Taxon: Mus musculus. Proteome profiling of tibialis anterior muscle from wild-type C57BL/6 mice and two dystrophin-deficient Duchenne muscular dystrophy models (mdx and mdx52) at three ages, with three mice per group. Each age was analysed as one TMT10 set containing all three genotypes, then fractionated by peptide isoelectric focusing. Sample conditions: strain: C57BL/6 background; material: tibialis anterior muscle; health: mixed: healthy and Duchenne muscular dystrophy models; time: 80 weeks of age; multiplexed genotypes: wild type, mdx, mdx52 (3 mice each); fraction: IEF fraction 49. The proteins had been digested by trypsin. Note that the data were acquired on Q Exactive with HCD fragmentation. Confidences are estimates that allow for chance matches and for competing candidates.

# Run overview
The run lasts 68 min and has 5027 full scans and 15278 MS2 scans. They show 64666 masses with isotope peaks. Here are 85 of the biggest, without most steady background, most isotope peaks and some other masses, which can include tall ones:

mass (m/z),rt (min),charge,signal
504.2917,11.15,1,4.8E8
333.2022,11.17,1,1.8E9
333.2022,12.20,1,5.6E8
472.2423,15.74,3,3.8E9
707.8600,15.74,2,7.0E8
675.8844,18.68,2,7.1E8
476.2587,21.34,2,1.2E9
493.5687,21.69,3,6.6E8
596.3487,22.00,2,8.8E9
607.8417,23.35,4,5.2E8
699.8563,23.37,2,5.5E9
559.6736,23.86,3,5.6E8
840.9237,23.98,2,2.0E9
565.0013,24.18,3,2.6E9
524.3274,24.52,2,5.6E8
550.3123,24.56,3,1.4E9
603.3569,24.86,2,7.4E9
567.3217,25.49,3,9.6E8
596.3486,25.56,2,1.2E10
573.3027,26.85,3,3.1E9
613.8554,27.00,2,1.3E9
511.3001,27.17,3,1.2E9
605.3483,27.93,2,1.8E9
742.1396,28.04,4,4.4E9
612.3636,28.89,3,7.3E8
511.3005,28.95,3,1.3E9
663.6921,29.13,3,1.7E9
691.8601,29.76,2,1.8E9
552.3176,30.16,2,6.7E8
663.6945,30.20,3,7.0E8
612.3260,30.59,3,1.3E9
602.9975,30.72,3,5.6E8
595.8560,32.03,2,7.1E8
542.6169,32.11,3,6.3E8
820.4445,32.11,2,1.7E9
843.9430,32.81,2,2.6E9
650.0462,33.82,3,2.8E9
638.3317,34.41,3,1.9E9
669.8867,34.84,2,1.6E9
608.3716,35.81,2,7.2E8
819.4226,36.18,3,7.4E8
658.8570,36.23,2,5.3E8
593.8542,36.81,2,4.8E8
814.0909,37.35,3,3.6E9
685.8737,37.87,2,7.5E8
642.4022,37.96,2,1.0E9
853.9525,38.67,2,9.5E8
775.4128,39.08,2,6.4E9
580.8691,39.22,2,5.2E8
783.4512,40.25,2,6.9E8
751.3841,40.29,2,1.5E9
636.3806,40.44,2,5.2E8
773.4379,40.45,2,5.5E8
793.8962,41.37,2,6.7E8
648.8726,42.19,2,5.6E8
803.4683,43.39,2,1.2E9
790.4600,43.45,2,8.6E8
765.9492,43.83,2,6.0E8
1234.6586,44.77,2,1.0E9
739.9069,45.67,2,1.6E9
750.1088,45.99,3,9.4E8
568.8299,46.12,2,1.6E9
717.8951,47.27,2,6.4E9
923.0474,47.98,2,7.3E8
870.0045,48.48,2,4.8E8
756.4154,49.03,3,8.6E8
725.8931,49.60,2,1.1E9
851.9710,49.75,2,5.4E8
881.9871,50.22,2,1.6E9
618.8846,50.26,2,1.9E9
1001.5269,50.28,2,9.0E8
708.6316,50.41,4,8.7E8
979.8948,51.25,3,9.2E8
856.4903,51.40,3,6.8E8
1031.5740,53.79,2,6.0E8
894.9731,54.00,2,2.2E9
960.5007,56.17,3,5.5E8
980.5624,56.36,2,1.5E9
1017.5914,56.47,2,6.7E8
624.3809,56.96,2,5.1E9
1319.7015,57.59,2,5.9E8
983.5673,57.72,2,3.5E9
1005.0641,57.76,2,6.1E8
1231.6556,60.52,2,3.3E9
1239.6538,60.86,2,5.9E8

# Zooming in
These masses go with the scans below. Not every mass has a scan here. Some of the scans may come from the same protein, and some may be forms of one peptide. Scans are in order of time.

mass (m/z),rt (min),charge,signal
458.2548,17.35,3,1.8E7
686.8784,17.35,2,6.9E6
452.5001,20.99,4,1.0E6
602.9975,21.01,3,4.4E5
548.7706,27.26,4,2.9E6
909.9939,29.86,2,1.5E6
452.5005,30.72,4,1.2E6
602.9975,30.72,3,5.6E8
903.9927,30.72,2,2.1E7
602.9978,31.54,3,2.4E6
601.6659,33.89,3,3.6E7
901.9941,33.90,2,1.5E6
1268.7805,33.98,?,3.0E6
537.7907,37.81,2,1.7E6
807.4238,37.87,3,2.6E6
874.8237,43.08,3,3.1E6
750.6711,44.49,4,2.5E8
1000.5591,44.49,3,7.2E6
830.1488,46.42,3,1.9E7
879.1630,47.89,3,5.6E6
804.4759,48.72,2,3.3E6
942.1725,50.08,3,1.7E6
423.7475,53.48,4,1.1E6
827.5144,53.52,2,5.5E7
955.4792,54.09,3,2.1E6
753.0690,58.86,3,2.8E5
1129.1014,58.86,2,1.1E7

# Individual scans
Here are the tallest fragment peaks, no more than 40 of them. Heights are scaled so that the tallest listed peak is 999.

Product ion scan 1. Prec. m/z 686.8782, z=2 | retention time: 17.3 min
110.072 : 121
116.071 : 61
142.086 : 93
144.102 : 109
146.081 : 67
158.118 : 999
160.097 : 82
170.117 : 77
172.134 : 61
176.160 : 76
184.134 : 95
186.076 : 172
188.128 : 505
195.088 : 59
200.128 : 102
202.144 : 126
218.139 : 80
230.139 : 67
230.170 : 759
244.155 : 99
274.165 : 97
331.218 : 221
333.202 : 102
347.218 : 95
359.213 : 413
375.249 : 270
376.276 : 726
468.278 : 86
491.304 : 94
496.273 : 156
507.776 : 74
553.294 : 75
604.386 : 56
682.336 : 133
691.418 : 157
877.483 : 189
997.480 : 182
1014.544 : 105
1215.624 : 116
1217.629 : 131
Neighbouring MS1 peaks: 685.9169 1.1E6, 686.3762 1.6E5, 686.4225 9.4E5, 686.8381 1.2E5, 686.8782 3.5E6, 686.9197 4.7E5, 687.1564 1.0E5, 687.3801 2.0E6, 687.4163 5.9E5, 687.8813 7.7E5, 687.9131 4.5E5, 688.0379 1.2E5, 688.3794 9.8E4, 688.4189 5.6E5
Peptide candidates:
  [TMT6plex]-EHGESLDK[TMT6plex] [99%]
Protein: Titin (Ttn, A2ASS6)
Fragment matches: 110.07 imm. H, 230.17 intact tag, 331.22 a1, 359.21 b1, 376.28 y1, 468.28 a2, 491.30 y2, 496.27 b2, 507.78 y7++, 553.29 b3, 604.39 y3, 682.34 b4, 691.42 y4, 877.48 y6, 997.48 b7, 1014.54 y7

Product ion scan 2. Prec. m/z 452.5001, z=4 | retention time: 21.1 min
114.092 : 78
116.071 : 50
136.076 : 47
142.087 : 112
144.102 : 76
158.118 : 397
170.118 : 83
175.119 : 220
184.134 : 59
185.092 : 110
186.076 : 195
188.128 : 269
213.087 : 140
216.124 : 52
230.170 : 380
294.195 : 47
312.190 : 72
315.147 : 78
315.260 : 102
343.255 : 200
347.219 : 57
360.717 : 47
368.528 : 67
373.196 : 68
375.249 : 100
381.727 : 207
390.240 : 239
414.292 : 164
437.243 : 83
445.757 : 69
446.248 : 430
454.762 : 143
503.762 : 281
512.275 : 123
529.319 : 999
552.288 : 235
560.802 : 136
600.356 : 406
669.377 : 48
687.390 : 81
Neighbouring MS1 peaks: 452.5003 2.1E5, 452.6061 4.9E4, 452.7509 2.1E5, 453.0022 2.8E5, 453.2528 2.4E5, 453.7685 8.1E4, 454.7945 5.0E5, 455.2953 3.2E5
Peptide candidates:
  [TMT6plex]-IADASPDEGW[Trp->Kynurenin]K[TMT6plex]R [90%]
Protein: Titin (Ttn, A2ASS6)
Fragment matches: 175.12 y1, 185.09 internal SP, 213.09 internal PD, 230.17 intact tag, 315.26 a1, 343.26 b1, 381.73 y4-NH3++, 390.24 y4++, 414.29 b2, 445.76 y5-H2O++, 446.25 y5-NH3++, 454.76 y5++, 503.76 y6-NH3++, 512.28 y6++, 529.32 b3, 552.29 y7-NH3++, 560.80 y7++, 600.36 b4, 669.38 b5-H2O, 687.39 b5

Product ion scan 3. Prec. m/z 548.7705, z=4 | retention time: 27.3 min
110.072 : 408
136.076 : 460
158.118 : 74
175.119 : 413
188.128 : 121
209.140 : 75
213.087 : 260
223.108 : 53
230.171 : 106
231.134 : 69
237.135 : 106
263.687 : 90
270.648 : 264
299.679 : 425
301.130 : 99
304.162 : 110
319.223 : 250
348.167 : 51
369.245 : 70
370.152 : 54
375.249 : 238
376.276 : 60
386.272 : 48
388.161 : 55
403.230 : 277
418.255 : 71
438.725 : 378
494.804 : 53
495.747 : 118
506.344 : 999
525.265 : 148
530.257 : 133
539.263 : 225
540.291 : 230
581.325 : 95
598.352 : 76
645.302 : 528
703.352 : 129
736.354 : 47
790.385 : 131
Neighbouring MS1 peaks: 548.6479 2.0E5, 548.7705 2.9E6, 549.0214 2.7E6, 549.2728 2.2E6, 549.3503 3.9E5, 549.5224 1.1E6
Peptide candidates:
  [TMT6plex]-RPDYDGGSPN[Deamidated]LSYHVER [95%]
Protein: Titin (Ttn, A2ASS6)
Fragment matches: 110.07 imm. H, 136.08 imm. Y, 175.12 y1, 209.14 internal HV-CO, 213.09 internal PD, 230.17 intact tag, 237.14 internal HV, 270.65 y4++, 299.68 b3++, 301.13 internal YH, 304.16 y2, 370.15 internal SYH-H2O, 386.27 b1, 388.16 internal SYH, 403.23 y3, 438.73 b5++, 495.75 b7++, 530.26 b8-H2O++, 539.26 b8++, 540.29 y4, 581.33 b3-NH3, 598.35 b3, 645.30 b10++, 703.35 y5, 736.35 b12-H2O++, 790.39 y6

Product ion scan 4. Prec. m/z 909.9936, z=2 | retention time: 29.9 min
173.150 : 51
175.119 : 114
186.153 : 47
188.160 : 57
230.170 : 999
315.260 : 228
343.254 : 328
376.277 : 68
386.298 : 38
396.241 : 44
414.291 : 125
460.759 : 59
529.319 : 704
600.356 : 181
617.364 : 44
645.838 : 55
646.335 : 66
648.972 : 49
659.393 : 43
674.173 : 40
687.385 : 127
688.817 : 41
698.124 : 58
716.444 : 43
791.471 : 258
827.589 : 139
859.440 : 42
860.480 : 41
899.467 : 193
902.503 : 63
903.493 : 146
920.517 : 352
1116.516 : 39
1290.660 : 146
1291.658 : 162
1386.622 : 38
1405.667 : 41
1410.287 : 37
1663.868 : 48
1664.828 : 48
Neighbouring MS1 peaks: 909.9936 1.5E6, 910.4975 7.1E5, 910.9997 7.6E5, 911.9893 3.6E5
Relative to scan 2, this peptide measures about 12.00 Da heavier. Recurring here: scan 2's b1, b2, b3, b4, b5 and y1.
Peptide candidates:
  [TMT6plex]-IADASPDEGW[Oxidation]K[TMT6plex]R [75%]
Protein: Titin (Ttn, A2ASS6), if the peptide is right
Fragment matches: 175.12 y1, 230.17 intact tag, 315.26 a1, 343.25 b1, 386.30 a2, 414.29 b2, 529.32 b3, 600.36 b4, 617.36 internal GW[Oxidation]K[TMT6plex], 645.84 y9++, 646.34 y9++ 13C, 659.39 a5, 687.39 b5, 716.44 y3-H2O, 791.47 y4, 899.47 b7, 902.50 y5-H2O, 903.49 y5-NH3, 920.52 y5, 1290.66 y9, 1291.66 y9 13C

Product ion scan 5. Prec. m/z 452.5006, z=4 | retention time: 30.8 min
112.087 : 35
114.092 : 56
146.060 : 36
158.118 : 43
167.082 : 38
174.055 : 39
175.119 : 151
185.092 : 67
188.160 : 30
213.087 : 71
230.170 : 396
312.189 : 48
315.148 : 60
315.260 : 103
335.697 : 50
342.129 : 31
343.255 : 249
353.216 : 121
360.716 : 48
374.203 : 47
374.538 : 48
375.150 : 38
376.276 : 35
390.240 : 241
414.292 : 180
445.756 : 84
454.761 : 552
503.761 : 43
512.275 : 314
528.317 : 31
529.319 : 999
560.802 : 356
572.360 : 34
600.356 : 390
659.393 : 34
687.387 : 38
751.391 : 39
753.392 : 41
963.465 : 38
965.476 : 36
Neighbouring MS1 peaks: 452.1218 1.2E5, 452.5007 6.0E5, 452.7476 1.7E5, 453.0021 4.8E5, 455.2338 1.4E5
Same precursor as scan 2, but 10 min later. Shared peaks include that scan's b3, b4, b5, y1, y4++, y5++, y6++ and y7++.
Peptide candidates:
  [TMT6plex]-IADASPDEGW[Trp->Kynurenin]K[TMT6plex]R [90%]
Protein: Titin (Ttn, A2ASS6)
Fragment matches: 112.09 imm. R-NH3, 167.08 internal SP-H2O, 175.12 y1, 185.09 internal SP, 213.09 internal PD, 230.17 intact tag, 315.26 a1, 342.13 internal PDE, 343.26 b1, 353.22 y3-NH3++, 374.20 y7+++, 374.54 y7+++ 13C, 390.24 y4++, 414.29 b2, 445.76 y5-H2O++, 454.76 y5++, 503.76 y6-NH3++, 512.28 y6++, 529.32 b3, 560.80 y7++, 572.36 a4, 600.36 b4, 659.39 a5, 687.39 b5

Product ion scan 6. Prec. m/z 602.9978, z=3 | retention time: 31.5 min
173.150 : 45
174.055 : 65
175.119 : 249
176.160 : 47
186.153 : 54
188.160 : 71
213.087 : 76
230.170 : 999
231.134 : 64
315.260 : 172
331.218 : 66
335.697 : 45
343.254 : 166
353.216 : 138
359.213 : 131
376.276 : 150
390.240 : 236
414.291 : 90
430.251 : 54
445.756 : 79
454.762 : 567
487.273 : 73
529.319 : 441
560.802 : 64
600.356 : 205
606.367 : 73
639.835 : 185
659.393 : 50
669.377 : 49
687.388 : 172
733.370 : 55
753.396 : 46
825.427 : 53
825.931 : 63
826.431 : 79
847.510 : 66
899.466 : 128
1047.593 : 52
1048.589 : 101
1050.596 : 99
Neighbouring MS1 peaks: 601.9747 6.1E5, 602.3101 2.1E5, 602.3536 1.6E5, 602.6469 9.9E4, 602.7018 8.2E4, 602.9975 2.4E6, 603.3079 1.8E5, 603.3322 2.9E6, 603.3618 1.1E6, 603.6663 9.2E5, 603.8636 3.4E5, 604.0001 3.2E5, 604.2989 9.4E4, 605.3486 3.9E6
The same neutral mass as scan 2, at another charge, but 10 min later. Shared peaks include that scan's b2, b3, b4, b5, y1, y4++, y5++ and y7++.
Peptide candidates:
  [TMT6plex]-IADASPDEGW[Trp->Kynurenin]K[TMT6plex]R [85%]
Protein: Titin (Ttn, A2ASS6)
Fragment matches: 175.12 y1, 213.09 internal PD, 230.17 intact tag, 315.26 a1, 343.25 b1, 353.22 y3-NH3++, 390.24 y4++, 414.29 b2, 445.76 y5-H2O++, 454.76 y5++, 529.32 b3, 560.80 y7++, 600.36 b4, 639.84 y9++, 659.39 a5, 669.38 b5-H2O, 687.39 b5, 899.47 b7

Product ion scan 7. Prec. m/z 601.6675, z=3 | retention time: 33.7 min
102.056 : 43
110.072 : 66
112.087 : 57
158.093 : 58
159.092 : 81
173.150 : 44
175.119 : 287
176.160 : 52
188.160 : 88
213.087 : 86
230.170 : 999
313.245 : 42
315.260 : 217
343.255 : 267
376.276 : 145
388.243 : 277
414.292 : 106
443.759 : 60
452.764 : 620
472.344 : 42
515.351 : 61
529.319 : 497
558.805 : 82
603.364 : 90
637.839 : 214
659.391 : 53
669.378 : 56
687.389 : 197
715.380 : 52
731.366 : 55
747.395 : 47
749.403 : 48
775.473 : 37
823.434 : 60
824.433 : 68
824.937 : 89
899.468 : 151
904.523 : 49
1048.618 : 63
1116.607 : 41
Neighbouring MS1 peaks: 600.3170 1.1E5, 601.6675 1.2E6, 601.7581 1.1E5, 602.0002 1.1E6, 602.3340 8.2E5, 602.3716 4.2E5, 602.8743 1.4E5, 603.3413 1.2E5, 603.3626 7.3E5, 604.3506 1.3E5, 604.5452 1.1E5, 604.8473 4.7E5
Relative to scan 2, this peptide measures about 3.99 Da lighter. Shared peaks include scan 2's b1, b2, b3, b5 and y1. Shifted by that mass, divided by the ion's charge: that scan's y4++ to 388.24, y5++ to 452.76, y7++ to 558.81.
Peptide candidates:
  [TMT6plex]-IADASPDEGWK[TMT6plex]R [99%]
Protein: Titin (Ttn, A2ASS6)
Fragment matches: 102.06 imm. E, 112.09 imm. R-NH3, 158.09 y1-NH3, 159.09 imm. W, 175.12 y1, 213.09 internal PD, 230.17 intact tag, 315.26 a1, 343.26 b1, 388.24 y4++, 414.29 b2, 443.76 y5-H2O++, 452.76 y5++, 515.35 y2-NH3, 529.32 b3, 558.81 y7++, 637.84 y9++, 659.39 a5, 669.38 b5-H2O, 687.39 b5, 775.47 y4, 899.47 b7, 904.52 y5, 1116.61 y7

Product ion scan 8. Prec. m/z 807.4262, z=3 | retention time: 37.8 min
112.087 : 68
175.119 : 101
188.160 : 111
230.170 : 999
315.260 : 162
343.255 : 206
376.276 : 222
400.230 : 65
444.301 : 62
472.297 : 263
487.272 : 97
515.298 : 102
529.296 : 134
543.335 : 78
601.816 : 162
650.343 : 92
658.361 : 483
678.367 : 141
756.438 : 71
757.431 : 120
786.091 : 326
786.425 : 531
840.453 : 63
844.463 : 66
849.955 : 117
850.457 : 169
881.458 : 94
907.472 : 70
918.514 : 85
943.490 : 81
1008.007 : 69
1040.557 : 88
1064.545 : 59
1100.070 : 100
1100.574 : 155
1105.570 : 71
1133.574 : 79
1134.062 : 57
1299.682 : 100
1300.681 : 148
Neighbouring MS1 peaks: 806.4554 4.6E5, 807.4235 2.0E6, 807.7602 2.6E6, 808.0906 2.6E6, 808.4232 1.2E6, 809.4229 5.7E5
Peptide candidates:
  [TMT6plex]-LEADVSGRPPPTM[Oxidation]EW[Dioxidation]TK[TMT6plex] [65%]
  [TMT6plex]-LEADVSGRP[Oxidation]PPTMEW[Dioxidation]TK[TMT6plex] [5%]
  [TMT6plex]-LEADVSGRPP[Oxidation]PTMEW[Dioxidation]TK[TMT6plex] [5%]
  [TMT6plex]-LEADVSGRPPP[Oxidation]TMEW[Dioxidation]TK[TMT6plex] [5%]
Protein: Titin (Ttn, A2ASS6)
Fragment matches (best match): 112.09 imm. R-NH3, 230.17 intact tag, 315.26 a1, 343.26 b1, 376.28 y1, 400.23 internal VSGR, 444.30 a2, 472.30 b2, 529.30 b8++, 543.34 b3, 658.36 b4, 678.37 y3-NH3, 757.43 b5, 786.09 p-CH4SO+++, 786.43 p-CH4SO+++ 13C, 844.46 b6, 907.47 y5-CH4SO, 1040.56 b8-NH3, 1105.57 y7-CH4SO, 1299.68 y9-CH4SO, 1300.68 y9-CH4SO 13C

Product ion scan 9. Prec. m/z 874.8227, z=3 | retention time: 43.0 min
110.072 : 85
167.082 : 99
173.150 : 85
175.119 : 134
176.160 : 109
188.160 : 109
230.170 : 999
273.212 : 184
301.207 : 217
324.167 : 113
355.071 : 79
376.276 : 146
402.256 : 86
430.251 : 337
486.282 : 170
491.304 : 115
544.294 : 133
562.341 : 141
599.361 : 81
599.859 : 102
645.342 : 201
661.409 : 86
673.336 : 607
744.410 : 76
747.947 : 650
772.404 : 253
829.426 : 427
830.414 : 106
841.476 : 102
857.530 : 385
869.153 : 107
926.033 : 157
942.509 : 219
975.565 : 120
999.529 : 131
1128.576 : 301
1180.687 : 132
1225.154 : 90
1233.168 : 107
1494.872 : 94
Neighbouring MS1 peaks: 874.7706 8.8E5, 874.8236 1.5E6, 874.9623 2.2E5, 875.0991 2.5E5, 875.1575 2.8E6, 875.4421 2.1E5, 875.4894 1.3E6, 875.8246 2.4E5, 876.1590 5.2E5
Peptide candidates:
  [TMT6plex]-AENEVGIGEPSLPSRPVVAK[TMT6plex]D [99%]
Protein: Titin (Ttn, A2ASS6)
Fragment matches: 230.17 intact tag, 273.21 a1, 301.21 b1, 402.26 a2, 430.25 b2, 491.30 y2, 544.29 b3, 562.34 y3, 599.36 y9++, 599.86 y9++ 13C, 645.34 a4, 661.41 y4, 673.34 b4, 744.41 a5, 747.95 y12++, 772.40 b5, 829.43 b6, 857.53 y6, 869.15 p-NH3+++, 926.03 y16++, 942.51 b7, 975.57 y17++, 999.53 b8, 1128.58 b9, 1180.69 y9-NH3, 1494.87 y12

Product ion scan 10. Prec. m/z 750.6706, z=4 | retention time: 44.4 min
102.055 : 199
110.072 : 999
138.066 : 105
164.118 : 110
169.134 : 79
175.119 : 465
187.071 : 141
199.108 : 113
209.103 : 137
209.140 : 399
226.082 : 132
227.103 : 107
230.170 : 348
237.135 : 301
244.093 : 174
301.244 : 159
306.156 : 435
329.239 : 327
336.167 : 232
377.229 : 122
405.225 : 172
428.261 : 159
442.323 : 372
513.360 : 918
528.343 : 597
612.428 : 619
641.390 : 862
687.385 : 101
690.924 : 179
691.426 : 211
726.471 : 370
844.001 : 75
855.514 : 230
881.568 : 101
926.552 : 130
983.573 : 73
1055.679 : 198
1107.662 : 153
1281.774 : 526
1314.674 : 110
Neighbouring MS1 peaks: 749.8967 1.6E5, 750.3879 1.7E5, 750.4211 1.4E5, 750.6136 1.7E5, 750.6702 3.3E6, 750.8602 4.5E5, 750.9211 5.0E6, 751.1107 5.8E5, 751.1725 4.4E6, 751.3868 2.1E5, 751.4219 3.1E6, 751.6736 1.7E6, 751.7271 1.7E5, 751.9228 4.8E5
Peptide candidates:
  [TMT6plex]-VLAVNEAGESDPAHVPEPVLVK[TMT6plex]DR [99%]
Protein: Titin (Ttn, A2ASS6)
Fragment matches: 102.06 imm. E, 110.07 imm. H, 175.12 y1, 187.07 internal GE, 199.11 internal PE-CO, 209.10 internal AH, 209.14 internal HV-CO, 226.08 internal NE-H2O, 227.10 internal PE, 230.17 intact tag, 237.14 internal HV, 244.09 internal NE, 301.24 a1, 306.16 internal PAH, 329.24 b1, 405.23 internal PAHV, 442.32 b2, 513.36 b3, 528.34 y7++, 612.43 b4, 641.39 y9++, 690.92 y10++, 691.43 y10++ 13C, 726.47 b5, 855.51 b6, 881.57 internal PVLVK[TMT6plex]D, 926.55 b7, 983.57 b8, 1055.68 y7, 1281.77 y9, 1314.67 b11

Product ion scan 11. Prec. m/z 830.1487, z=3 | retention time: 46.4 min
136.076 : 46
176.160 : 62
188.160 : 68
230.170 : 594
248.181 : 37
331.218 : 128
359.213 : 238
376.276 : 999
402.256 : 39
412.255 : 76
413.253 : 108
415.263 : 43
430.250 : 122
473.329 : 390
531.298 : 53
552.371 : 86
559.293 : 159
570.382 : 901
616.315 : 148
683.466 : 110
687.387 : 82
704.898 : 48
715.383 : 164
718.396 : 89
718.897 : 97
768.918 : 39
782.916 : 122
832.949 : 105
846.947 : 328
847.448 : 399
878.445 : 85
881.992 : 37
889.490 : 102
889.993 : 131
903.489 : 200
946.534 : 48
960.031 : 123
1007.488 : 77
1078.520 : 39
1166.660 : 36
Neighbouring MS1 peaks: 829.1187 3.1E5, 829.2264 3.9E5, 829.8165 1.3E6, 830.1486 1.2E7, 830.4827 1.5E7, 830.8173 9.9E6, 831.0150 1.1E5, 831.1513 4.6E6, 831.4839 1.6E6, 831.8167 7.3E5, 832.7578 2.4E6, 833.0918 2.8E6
Peptide candidates:
  [TMT6plex]-EAEGVYEAK[TMT6plex]EQLLPPK[TMT6plex] [99%]
Protein: Titin (Ttn, A2ASS6)
Fragment matches: 136.08 imm. Y, 230.17 intact tag, 331.22 a1, 359.21 b1, 376.28 y1, 402.26 a2, 430.25 b2, 473.33 y2, 531.30 a3, 552.37 y3-H2O, 559.29 b3, 570.38 y3, 616.32 b4, 683.47 y4, 687.39 a5, 715.38 b5, 718.40 b9++, 718.90 b9++ 13C, 782.92 b10++, 846.95 b11++, 847.45 b11++ 13C, 878.45 b6, 903.49 b12++, 960.03 b13++, 1007.49 b7, 1078.52 b8

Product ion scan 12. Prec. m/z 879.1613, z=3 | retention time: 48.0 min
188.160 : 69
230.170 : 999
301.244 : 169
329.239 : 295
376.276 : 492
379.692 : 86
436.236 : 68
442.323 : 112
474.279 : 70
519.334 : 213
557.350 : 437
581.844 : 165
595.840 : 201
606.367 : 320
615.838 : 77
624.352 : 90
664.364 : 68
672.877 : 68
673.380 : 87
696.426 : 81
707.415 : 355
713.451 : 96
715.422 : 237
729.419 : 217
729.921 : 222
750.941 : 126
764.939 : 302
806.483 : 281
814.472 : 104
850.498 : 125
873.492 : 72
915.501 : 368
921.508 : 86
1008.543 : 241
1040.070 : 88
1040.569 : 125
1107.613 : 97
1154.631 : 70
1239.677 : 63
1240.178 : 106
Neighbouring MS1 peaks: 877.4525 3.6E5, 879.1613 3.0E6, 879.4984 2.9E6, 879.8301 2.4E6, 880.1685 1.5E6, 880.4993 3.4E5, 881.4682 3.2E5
Peptide candidates:
  [TMT6plex]-VLDRPGPPEGPLAVSDVTSE[Methyl]K[TMT6plex] [90%]
Protein: Titin (Ttn, A2ASS6)
Fragment matches: 230.17 intact tag, 301.24 a1, 329.24 b1, 376.28 y1, 442.32 b2, 474.28 b7-NH3++, 519.33 y2, 557.35 b3, 595.84 b9++, 606.37 y3, 615.84 b10-NH3++, 624.35 b10++, 664.36 b11-NH3++, 672.88 b11++, 673.38 b11++ 13C, 696.43 b4-NH3, 707.42 y4, 713.45 b4, 729.42 b12++, 729.92 b12++ 13C, 764.94 b13++, 806.48 y5, 814.47 b14++, 850.50 b6-NH3, 873.49 p-NH3+++, 915.50 b16++, 921.51 y6, 1008.54 y7, 1040.07 y18++, 1040.57 y18++ 13C, 1107.61 y8

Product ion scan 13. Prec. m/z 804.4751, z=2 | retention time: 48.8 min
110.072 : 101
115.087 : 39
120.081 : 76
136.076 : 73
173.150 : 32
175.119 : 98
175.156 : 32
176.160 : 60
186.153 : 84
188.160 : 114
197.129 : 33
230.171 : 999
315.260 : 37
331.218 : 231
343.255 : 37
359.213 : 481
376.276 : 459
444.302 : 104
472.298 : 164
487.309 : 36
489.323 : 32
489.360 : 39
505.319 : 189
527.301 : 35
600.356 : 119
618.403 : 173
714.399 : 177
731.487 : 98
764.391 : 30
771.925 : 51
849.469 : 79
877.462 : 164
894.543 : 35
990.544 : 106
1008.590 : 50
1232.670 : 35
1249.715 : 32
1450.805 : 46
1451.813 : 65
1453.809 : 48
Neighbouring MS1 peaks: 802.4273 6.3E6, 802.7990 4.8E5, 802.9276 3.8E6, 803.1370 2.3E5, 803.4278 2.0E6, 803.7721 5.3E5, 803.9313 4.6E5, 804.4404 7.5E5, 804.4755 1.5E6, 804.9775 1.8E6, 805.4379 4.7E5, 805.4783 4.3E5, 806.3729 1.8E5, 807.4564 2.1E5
Peptide candidates:
  [TMT6plex]-EIQNYILEK[TMT6plex] [99%]
Protein: Titin (Ttn, A2ASS6)
Fragment matches: 136.08 imm. Y, 230.17 intact tag, 331.22 a1, 359.21 b1, 376.28 y1, 444.30 a2, 472.30 b2, 487.31 y2-H2O, 505.32 y2, 600.36 b3, 618.40 y3, 714.40 b4, 731.49 y4, 849.47 a5, 877.46 b5, 894.54 y5, 990.54 b6, 1008.59 y6, 1232.67 b8

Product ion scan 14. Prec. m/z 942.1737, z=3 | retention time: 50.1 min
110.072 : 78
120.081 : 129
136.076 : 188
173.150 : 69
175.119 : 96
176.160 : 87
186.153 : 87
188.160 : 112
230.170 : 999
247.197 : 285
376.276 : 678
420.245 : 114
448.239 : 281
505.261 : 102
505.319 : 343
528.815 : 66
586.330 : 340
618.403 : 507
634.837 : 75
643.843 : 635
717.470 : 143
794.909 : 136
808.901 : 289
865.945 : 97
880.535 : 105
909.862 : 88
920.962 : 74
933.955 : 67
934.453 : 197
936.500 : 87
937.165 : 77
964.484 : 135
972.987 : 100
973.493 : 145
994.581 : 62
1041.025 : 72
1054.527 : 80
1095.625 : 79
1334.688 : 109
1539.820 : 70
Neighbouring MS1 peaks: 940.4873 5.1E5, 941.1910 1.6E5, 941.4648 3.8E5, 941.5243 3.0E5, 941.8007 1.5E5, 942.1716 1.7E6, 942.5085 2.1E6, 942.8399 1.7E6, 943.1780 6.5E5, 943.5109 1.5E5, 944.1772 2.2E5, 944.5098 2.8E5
Peptide candidates:
  [TMT6plex]-W[Dioxidation]GPPK[TMT6plex]DDGGSEITNYVLEK[TMT6plex] [90%]
Protein: Titin (Ttn, A2ASS6)
Fragment matches: 136.08 imm. Y, 230.17 intact tag, 376.28 y1, 420.25 a1, 448.24 b1, 505.26 b2, 505.32 y2, 528.82 b5++, 586.33 b6++, 618.40 y3, 634.84 b7-H2O++, 643.84 b7++, 717.47 y4, 808.90 b11++, 880.54 y5, 936.50 p-NH3+++, 964.48 b14-NH3++, 972.99 b14++, 973.49 b14++ 13C, 994.58 y6, 1054.53 b15++, 1095.63 y7

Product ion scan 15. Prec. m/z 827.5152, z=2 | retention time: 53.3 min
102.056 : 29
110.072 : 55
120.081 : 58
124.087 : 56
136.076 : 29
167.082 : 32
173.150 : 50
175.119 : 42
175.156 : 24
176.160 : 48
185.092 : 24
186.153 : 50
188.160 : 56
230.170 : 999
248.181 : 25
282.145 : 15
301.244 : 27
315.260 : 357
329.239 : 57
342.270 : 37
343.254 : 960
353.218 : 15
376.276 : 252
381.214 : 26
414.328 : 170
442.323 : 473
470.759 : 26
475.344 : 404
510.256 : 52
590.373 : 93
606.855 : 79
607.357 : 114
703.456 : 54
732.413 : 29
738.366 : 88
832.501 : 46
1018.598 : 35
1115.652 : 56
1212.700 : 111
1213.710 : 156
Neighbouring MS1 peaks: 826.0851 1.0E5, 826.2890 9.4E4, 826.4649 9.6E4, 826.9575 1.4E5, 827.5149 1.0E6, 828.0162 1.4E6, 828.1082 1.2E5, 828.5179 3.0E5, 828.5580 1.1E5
Peptide candidates:
  [TMT6plex]-LVPPSVELDVK[TMT6plex] [99%]
Protein: Titin (Ttn, A2ASS6)
Fragment matches: 102.06 imm. E, 167.08 internal PS-H2O, 185.09 internal PS, 230.17 intact tag, 282.15 internal PPS, 315.26 a1, 343.25 b1, 376.28 y1, 381.21 internal VPPS, 414.33 a2, 442.32 b2, 475.34 y2, 510.26 internal PPSVE, 590.37 y3, 606.86 y9++, 607.36 y9++ 13C, 703.46 y4, 832.50 y5, 1018.60 y7, 1115.65 y8, 1212.70 y9, 1213.71 y9 13C

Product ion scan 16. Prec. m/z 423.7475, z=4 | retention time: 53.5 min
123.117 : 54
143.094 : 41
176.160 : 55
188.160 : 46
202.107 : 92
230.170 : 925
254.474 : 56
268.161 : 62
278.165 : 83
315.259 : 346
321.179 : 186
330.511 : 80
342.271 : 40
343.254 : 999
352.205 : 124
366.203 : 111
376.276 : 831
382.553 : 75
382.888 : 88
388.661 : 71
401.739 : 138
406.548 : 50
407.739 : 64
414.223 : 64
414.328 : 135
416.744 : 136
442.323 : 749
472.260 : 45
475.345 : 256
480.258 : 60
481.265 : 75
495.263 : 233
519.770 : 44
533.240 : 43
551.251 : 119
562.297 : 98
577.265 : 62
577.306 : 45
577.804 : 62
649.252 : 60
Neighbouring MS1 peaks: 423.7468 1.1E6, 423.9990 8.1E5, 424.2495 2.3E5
Relative to scan 15, the neutral mass is about 37.95 Da heavier. Shared peaks include that scan's b1, b2, y1 and y2.
Peptide candidates:
  [TMT6plex]-LVPPSVELDVK[TMT6plex] + a calcium ion in place of two protons (+37.947 Da) (site open) [90%]
Protein: Titin (Ttn, A2ASS6)
Fragment matches: 230.17 intact tag, 315.26 a1, 343.25 b1, 376.28 y1, 414.33 a2, 442.32 b2, 475.35 y2, 519.77 y7-H2O++, 577.31 y8++, 577.80 y8++ 13C

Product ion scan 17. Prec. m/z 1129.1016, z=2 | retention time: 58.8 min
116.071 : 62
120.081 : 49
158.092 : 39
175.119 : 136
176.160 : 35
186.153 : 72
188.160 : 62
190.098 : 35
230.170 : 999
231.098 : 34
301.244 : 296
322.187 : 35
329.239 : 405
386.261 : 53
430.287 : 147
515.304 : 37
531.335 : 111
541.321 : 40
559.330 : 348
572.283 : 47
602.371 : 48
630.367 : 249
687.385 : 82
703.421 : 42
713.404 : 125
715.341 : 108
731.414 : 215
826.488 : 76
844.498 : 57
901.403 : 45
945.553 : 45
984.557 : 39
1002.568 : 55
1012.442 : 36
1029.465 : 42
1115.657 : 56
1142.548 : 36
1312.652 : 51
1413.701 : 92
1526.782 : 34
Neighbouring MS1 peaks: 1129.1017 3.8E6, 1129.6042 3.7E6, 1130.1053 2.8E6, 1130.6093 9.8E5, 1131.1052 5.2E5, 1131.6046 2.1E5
Peptide candidates:
  [TMT6plex]-VTEATITGLIQGEE[Methyl]YSFR [85%]
Protein: Titin (Ttn, A2ASS6)
Fragment matches: 120.08 imm. F, 158.09 y1-NH3, 175.12 y1, 230.17 intact tag, 231.10 internal TE, 301.24 a1, 322.19 y2, 329.24 b1, 430.29 b2, 531.34 a3, 541.32 b3-H2O, 559.33 b3, 572.28 y4, 602.37 a4, 630.37 b4, 703.42 a5, 713.40 b5-H2O, 715.34 y5, 731.41 b5, 826.49 b6-H2O, 844.50 b6, 901.40 y7, 945.55 b7, 984.56 b8-H2O, 1002.57 b8, 1012.44 y8-NH3, 1029.47 y8, 1115.66 b9, 1142.55 y9, 1312.65 y11, 1413.70 y12, 1526.78 y13

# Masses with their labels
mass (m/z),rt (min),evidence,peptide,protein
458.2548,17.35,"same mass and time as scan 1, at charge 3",[TMT6plex]-EHGESLDK[TMT6plex],Ttn
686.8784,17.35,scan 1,[TMT6plex]-EHGESLDK[TMT6plex],Ttn
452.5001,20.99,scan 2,[TMT6plex]-IADASPDEGW[Trp->Kynurenin]K[TMT6plex]R,Ttn
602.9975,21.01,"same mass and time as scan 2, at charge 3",[TMT6plex]-IADASPDEGW[Trp->Kynurenin]K[TMT6plex]R,Ttn
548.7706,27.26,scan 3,[TMT6plex]-RPDYDGGSPN[Deamidated]LSYHVER,Ttn
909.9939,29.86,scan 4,[TMT6plex]-IADASPDEGW[Oxidation]K[TMT6plex]R (uncertain),"Ttn, if the peptide is right"
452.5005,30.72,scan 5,[TMT6plex]-IADASPDEGW[Trp->Kynurenin]K[TMT6plex]R,Ttn
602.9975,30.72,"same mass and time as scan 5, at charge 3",[TMT6plex]-IADASPDEGW[Trp->Kynurenin]K[TMT6plex]R,Ttn
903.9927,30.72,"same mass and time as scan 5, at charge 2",[TMT6plex]-IADASPDEGW[Trp->Kynurenin]K[TMT6plex]R,Ttn
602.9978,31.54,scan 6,[TMT6plex]-IADASPDEGW[Trp->Kynurenin]K[TMT6plex]R,Ttn
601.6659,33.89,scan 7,[TMT6plex]-IADASPDEGWK[TMT6plex]R,Ttn
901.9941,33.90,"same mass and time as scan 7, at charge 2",[TMT6plex]-IADASPDEGWK[TMT6plex]R,Ttn
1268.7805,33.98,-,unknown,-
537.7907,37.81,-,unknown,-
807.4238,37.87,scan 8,[TMT6plex]-LEADVSGRPPPTM[Oxidation]EW[Dioxidation]TK[TMT6plex] (site uncertain),Ttn
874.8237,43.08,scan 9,[TMT6plex]-AENEVGIGEPSLPSRPVVAK[TMT6plex]D,Ttn
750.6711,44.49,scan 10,[TMT6plex]-VLAVNEAGESDPAHVPEPVLVK[TMT6plex]DR,Ttn
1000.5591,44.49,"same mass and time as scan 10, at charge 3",[TMT6plex]-VLAVNEAGESDPAHVPEPVLVK[TMT6plex]DR,Ttn
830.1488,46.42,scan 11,[TMT6plex]-EAEGVYEAK[TMT6plex]EQLLPPK[TMT6plex],Ttn
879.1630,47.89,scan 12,[TMT6plex]-VLDRPGPPEGPLAVSDVTSE[Methyl]K[TMT6plex],Ttn
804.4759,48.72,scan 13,[TMT6plex]-EIQNYILEK[TMT6plex],Ttn
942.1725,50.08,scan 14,[TMT6plex]-W[Dioxidation]GPPK[TMT6plex]DDGGSEITNYVLEK[TMT6plex],Ttn
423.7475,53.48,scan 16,"[TMT6plex]-LVPPSVELDVK[TMT6plex], carrying a calcium ion in place of two protons (+37.947 Da) at an undetermined site",Ttn
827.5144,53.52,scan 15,[TMT6plex]-LVPPSVELDVK[TMT6plex],Ttn
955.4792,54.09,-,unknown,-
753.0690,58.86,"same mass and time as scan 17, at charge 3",[TMT6plex]-VTEATITGLIQGEE[Methyl]YSFR,Ttn
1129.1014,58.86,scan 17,[TMT6plex]-VTEATITGLIQGEE[Methyl]YSFR,Ttn

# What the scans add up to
- Scans 1, 2, 3, 5, 6, 7, 8, 9, 10, 11, 12, 13, 14, 15, 16 and 17: 12 peptides of Titin (Ttn, A2ASS6). These scans cover residues 18978-19001, 19294-19304, 19912-19928, 20116-20124, 20261-20281, 20328-20339, 20675-20690, 21886-21904, 23270-23286, 23340-23360, 23686-23693 and 23892-23909 of its 35213 residues. Scan 4 may belong here too.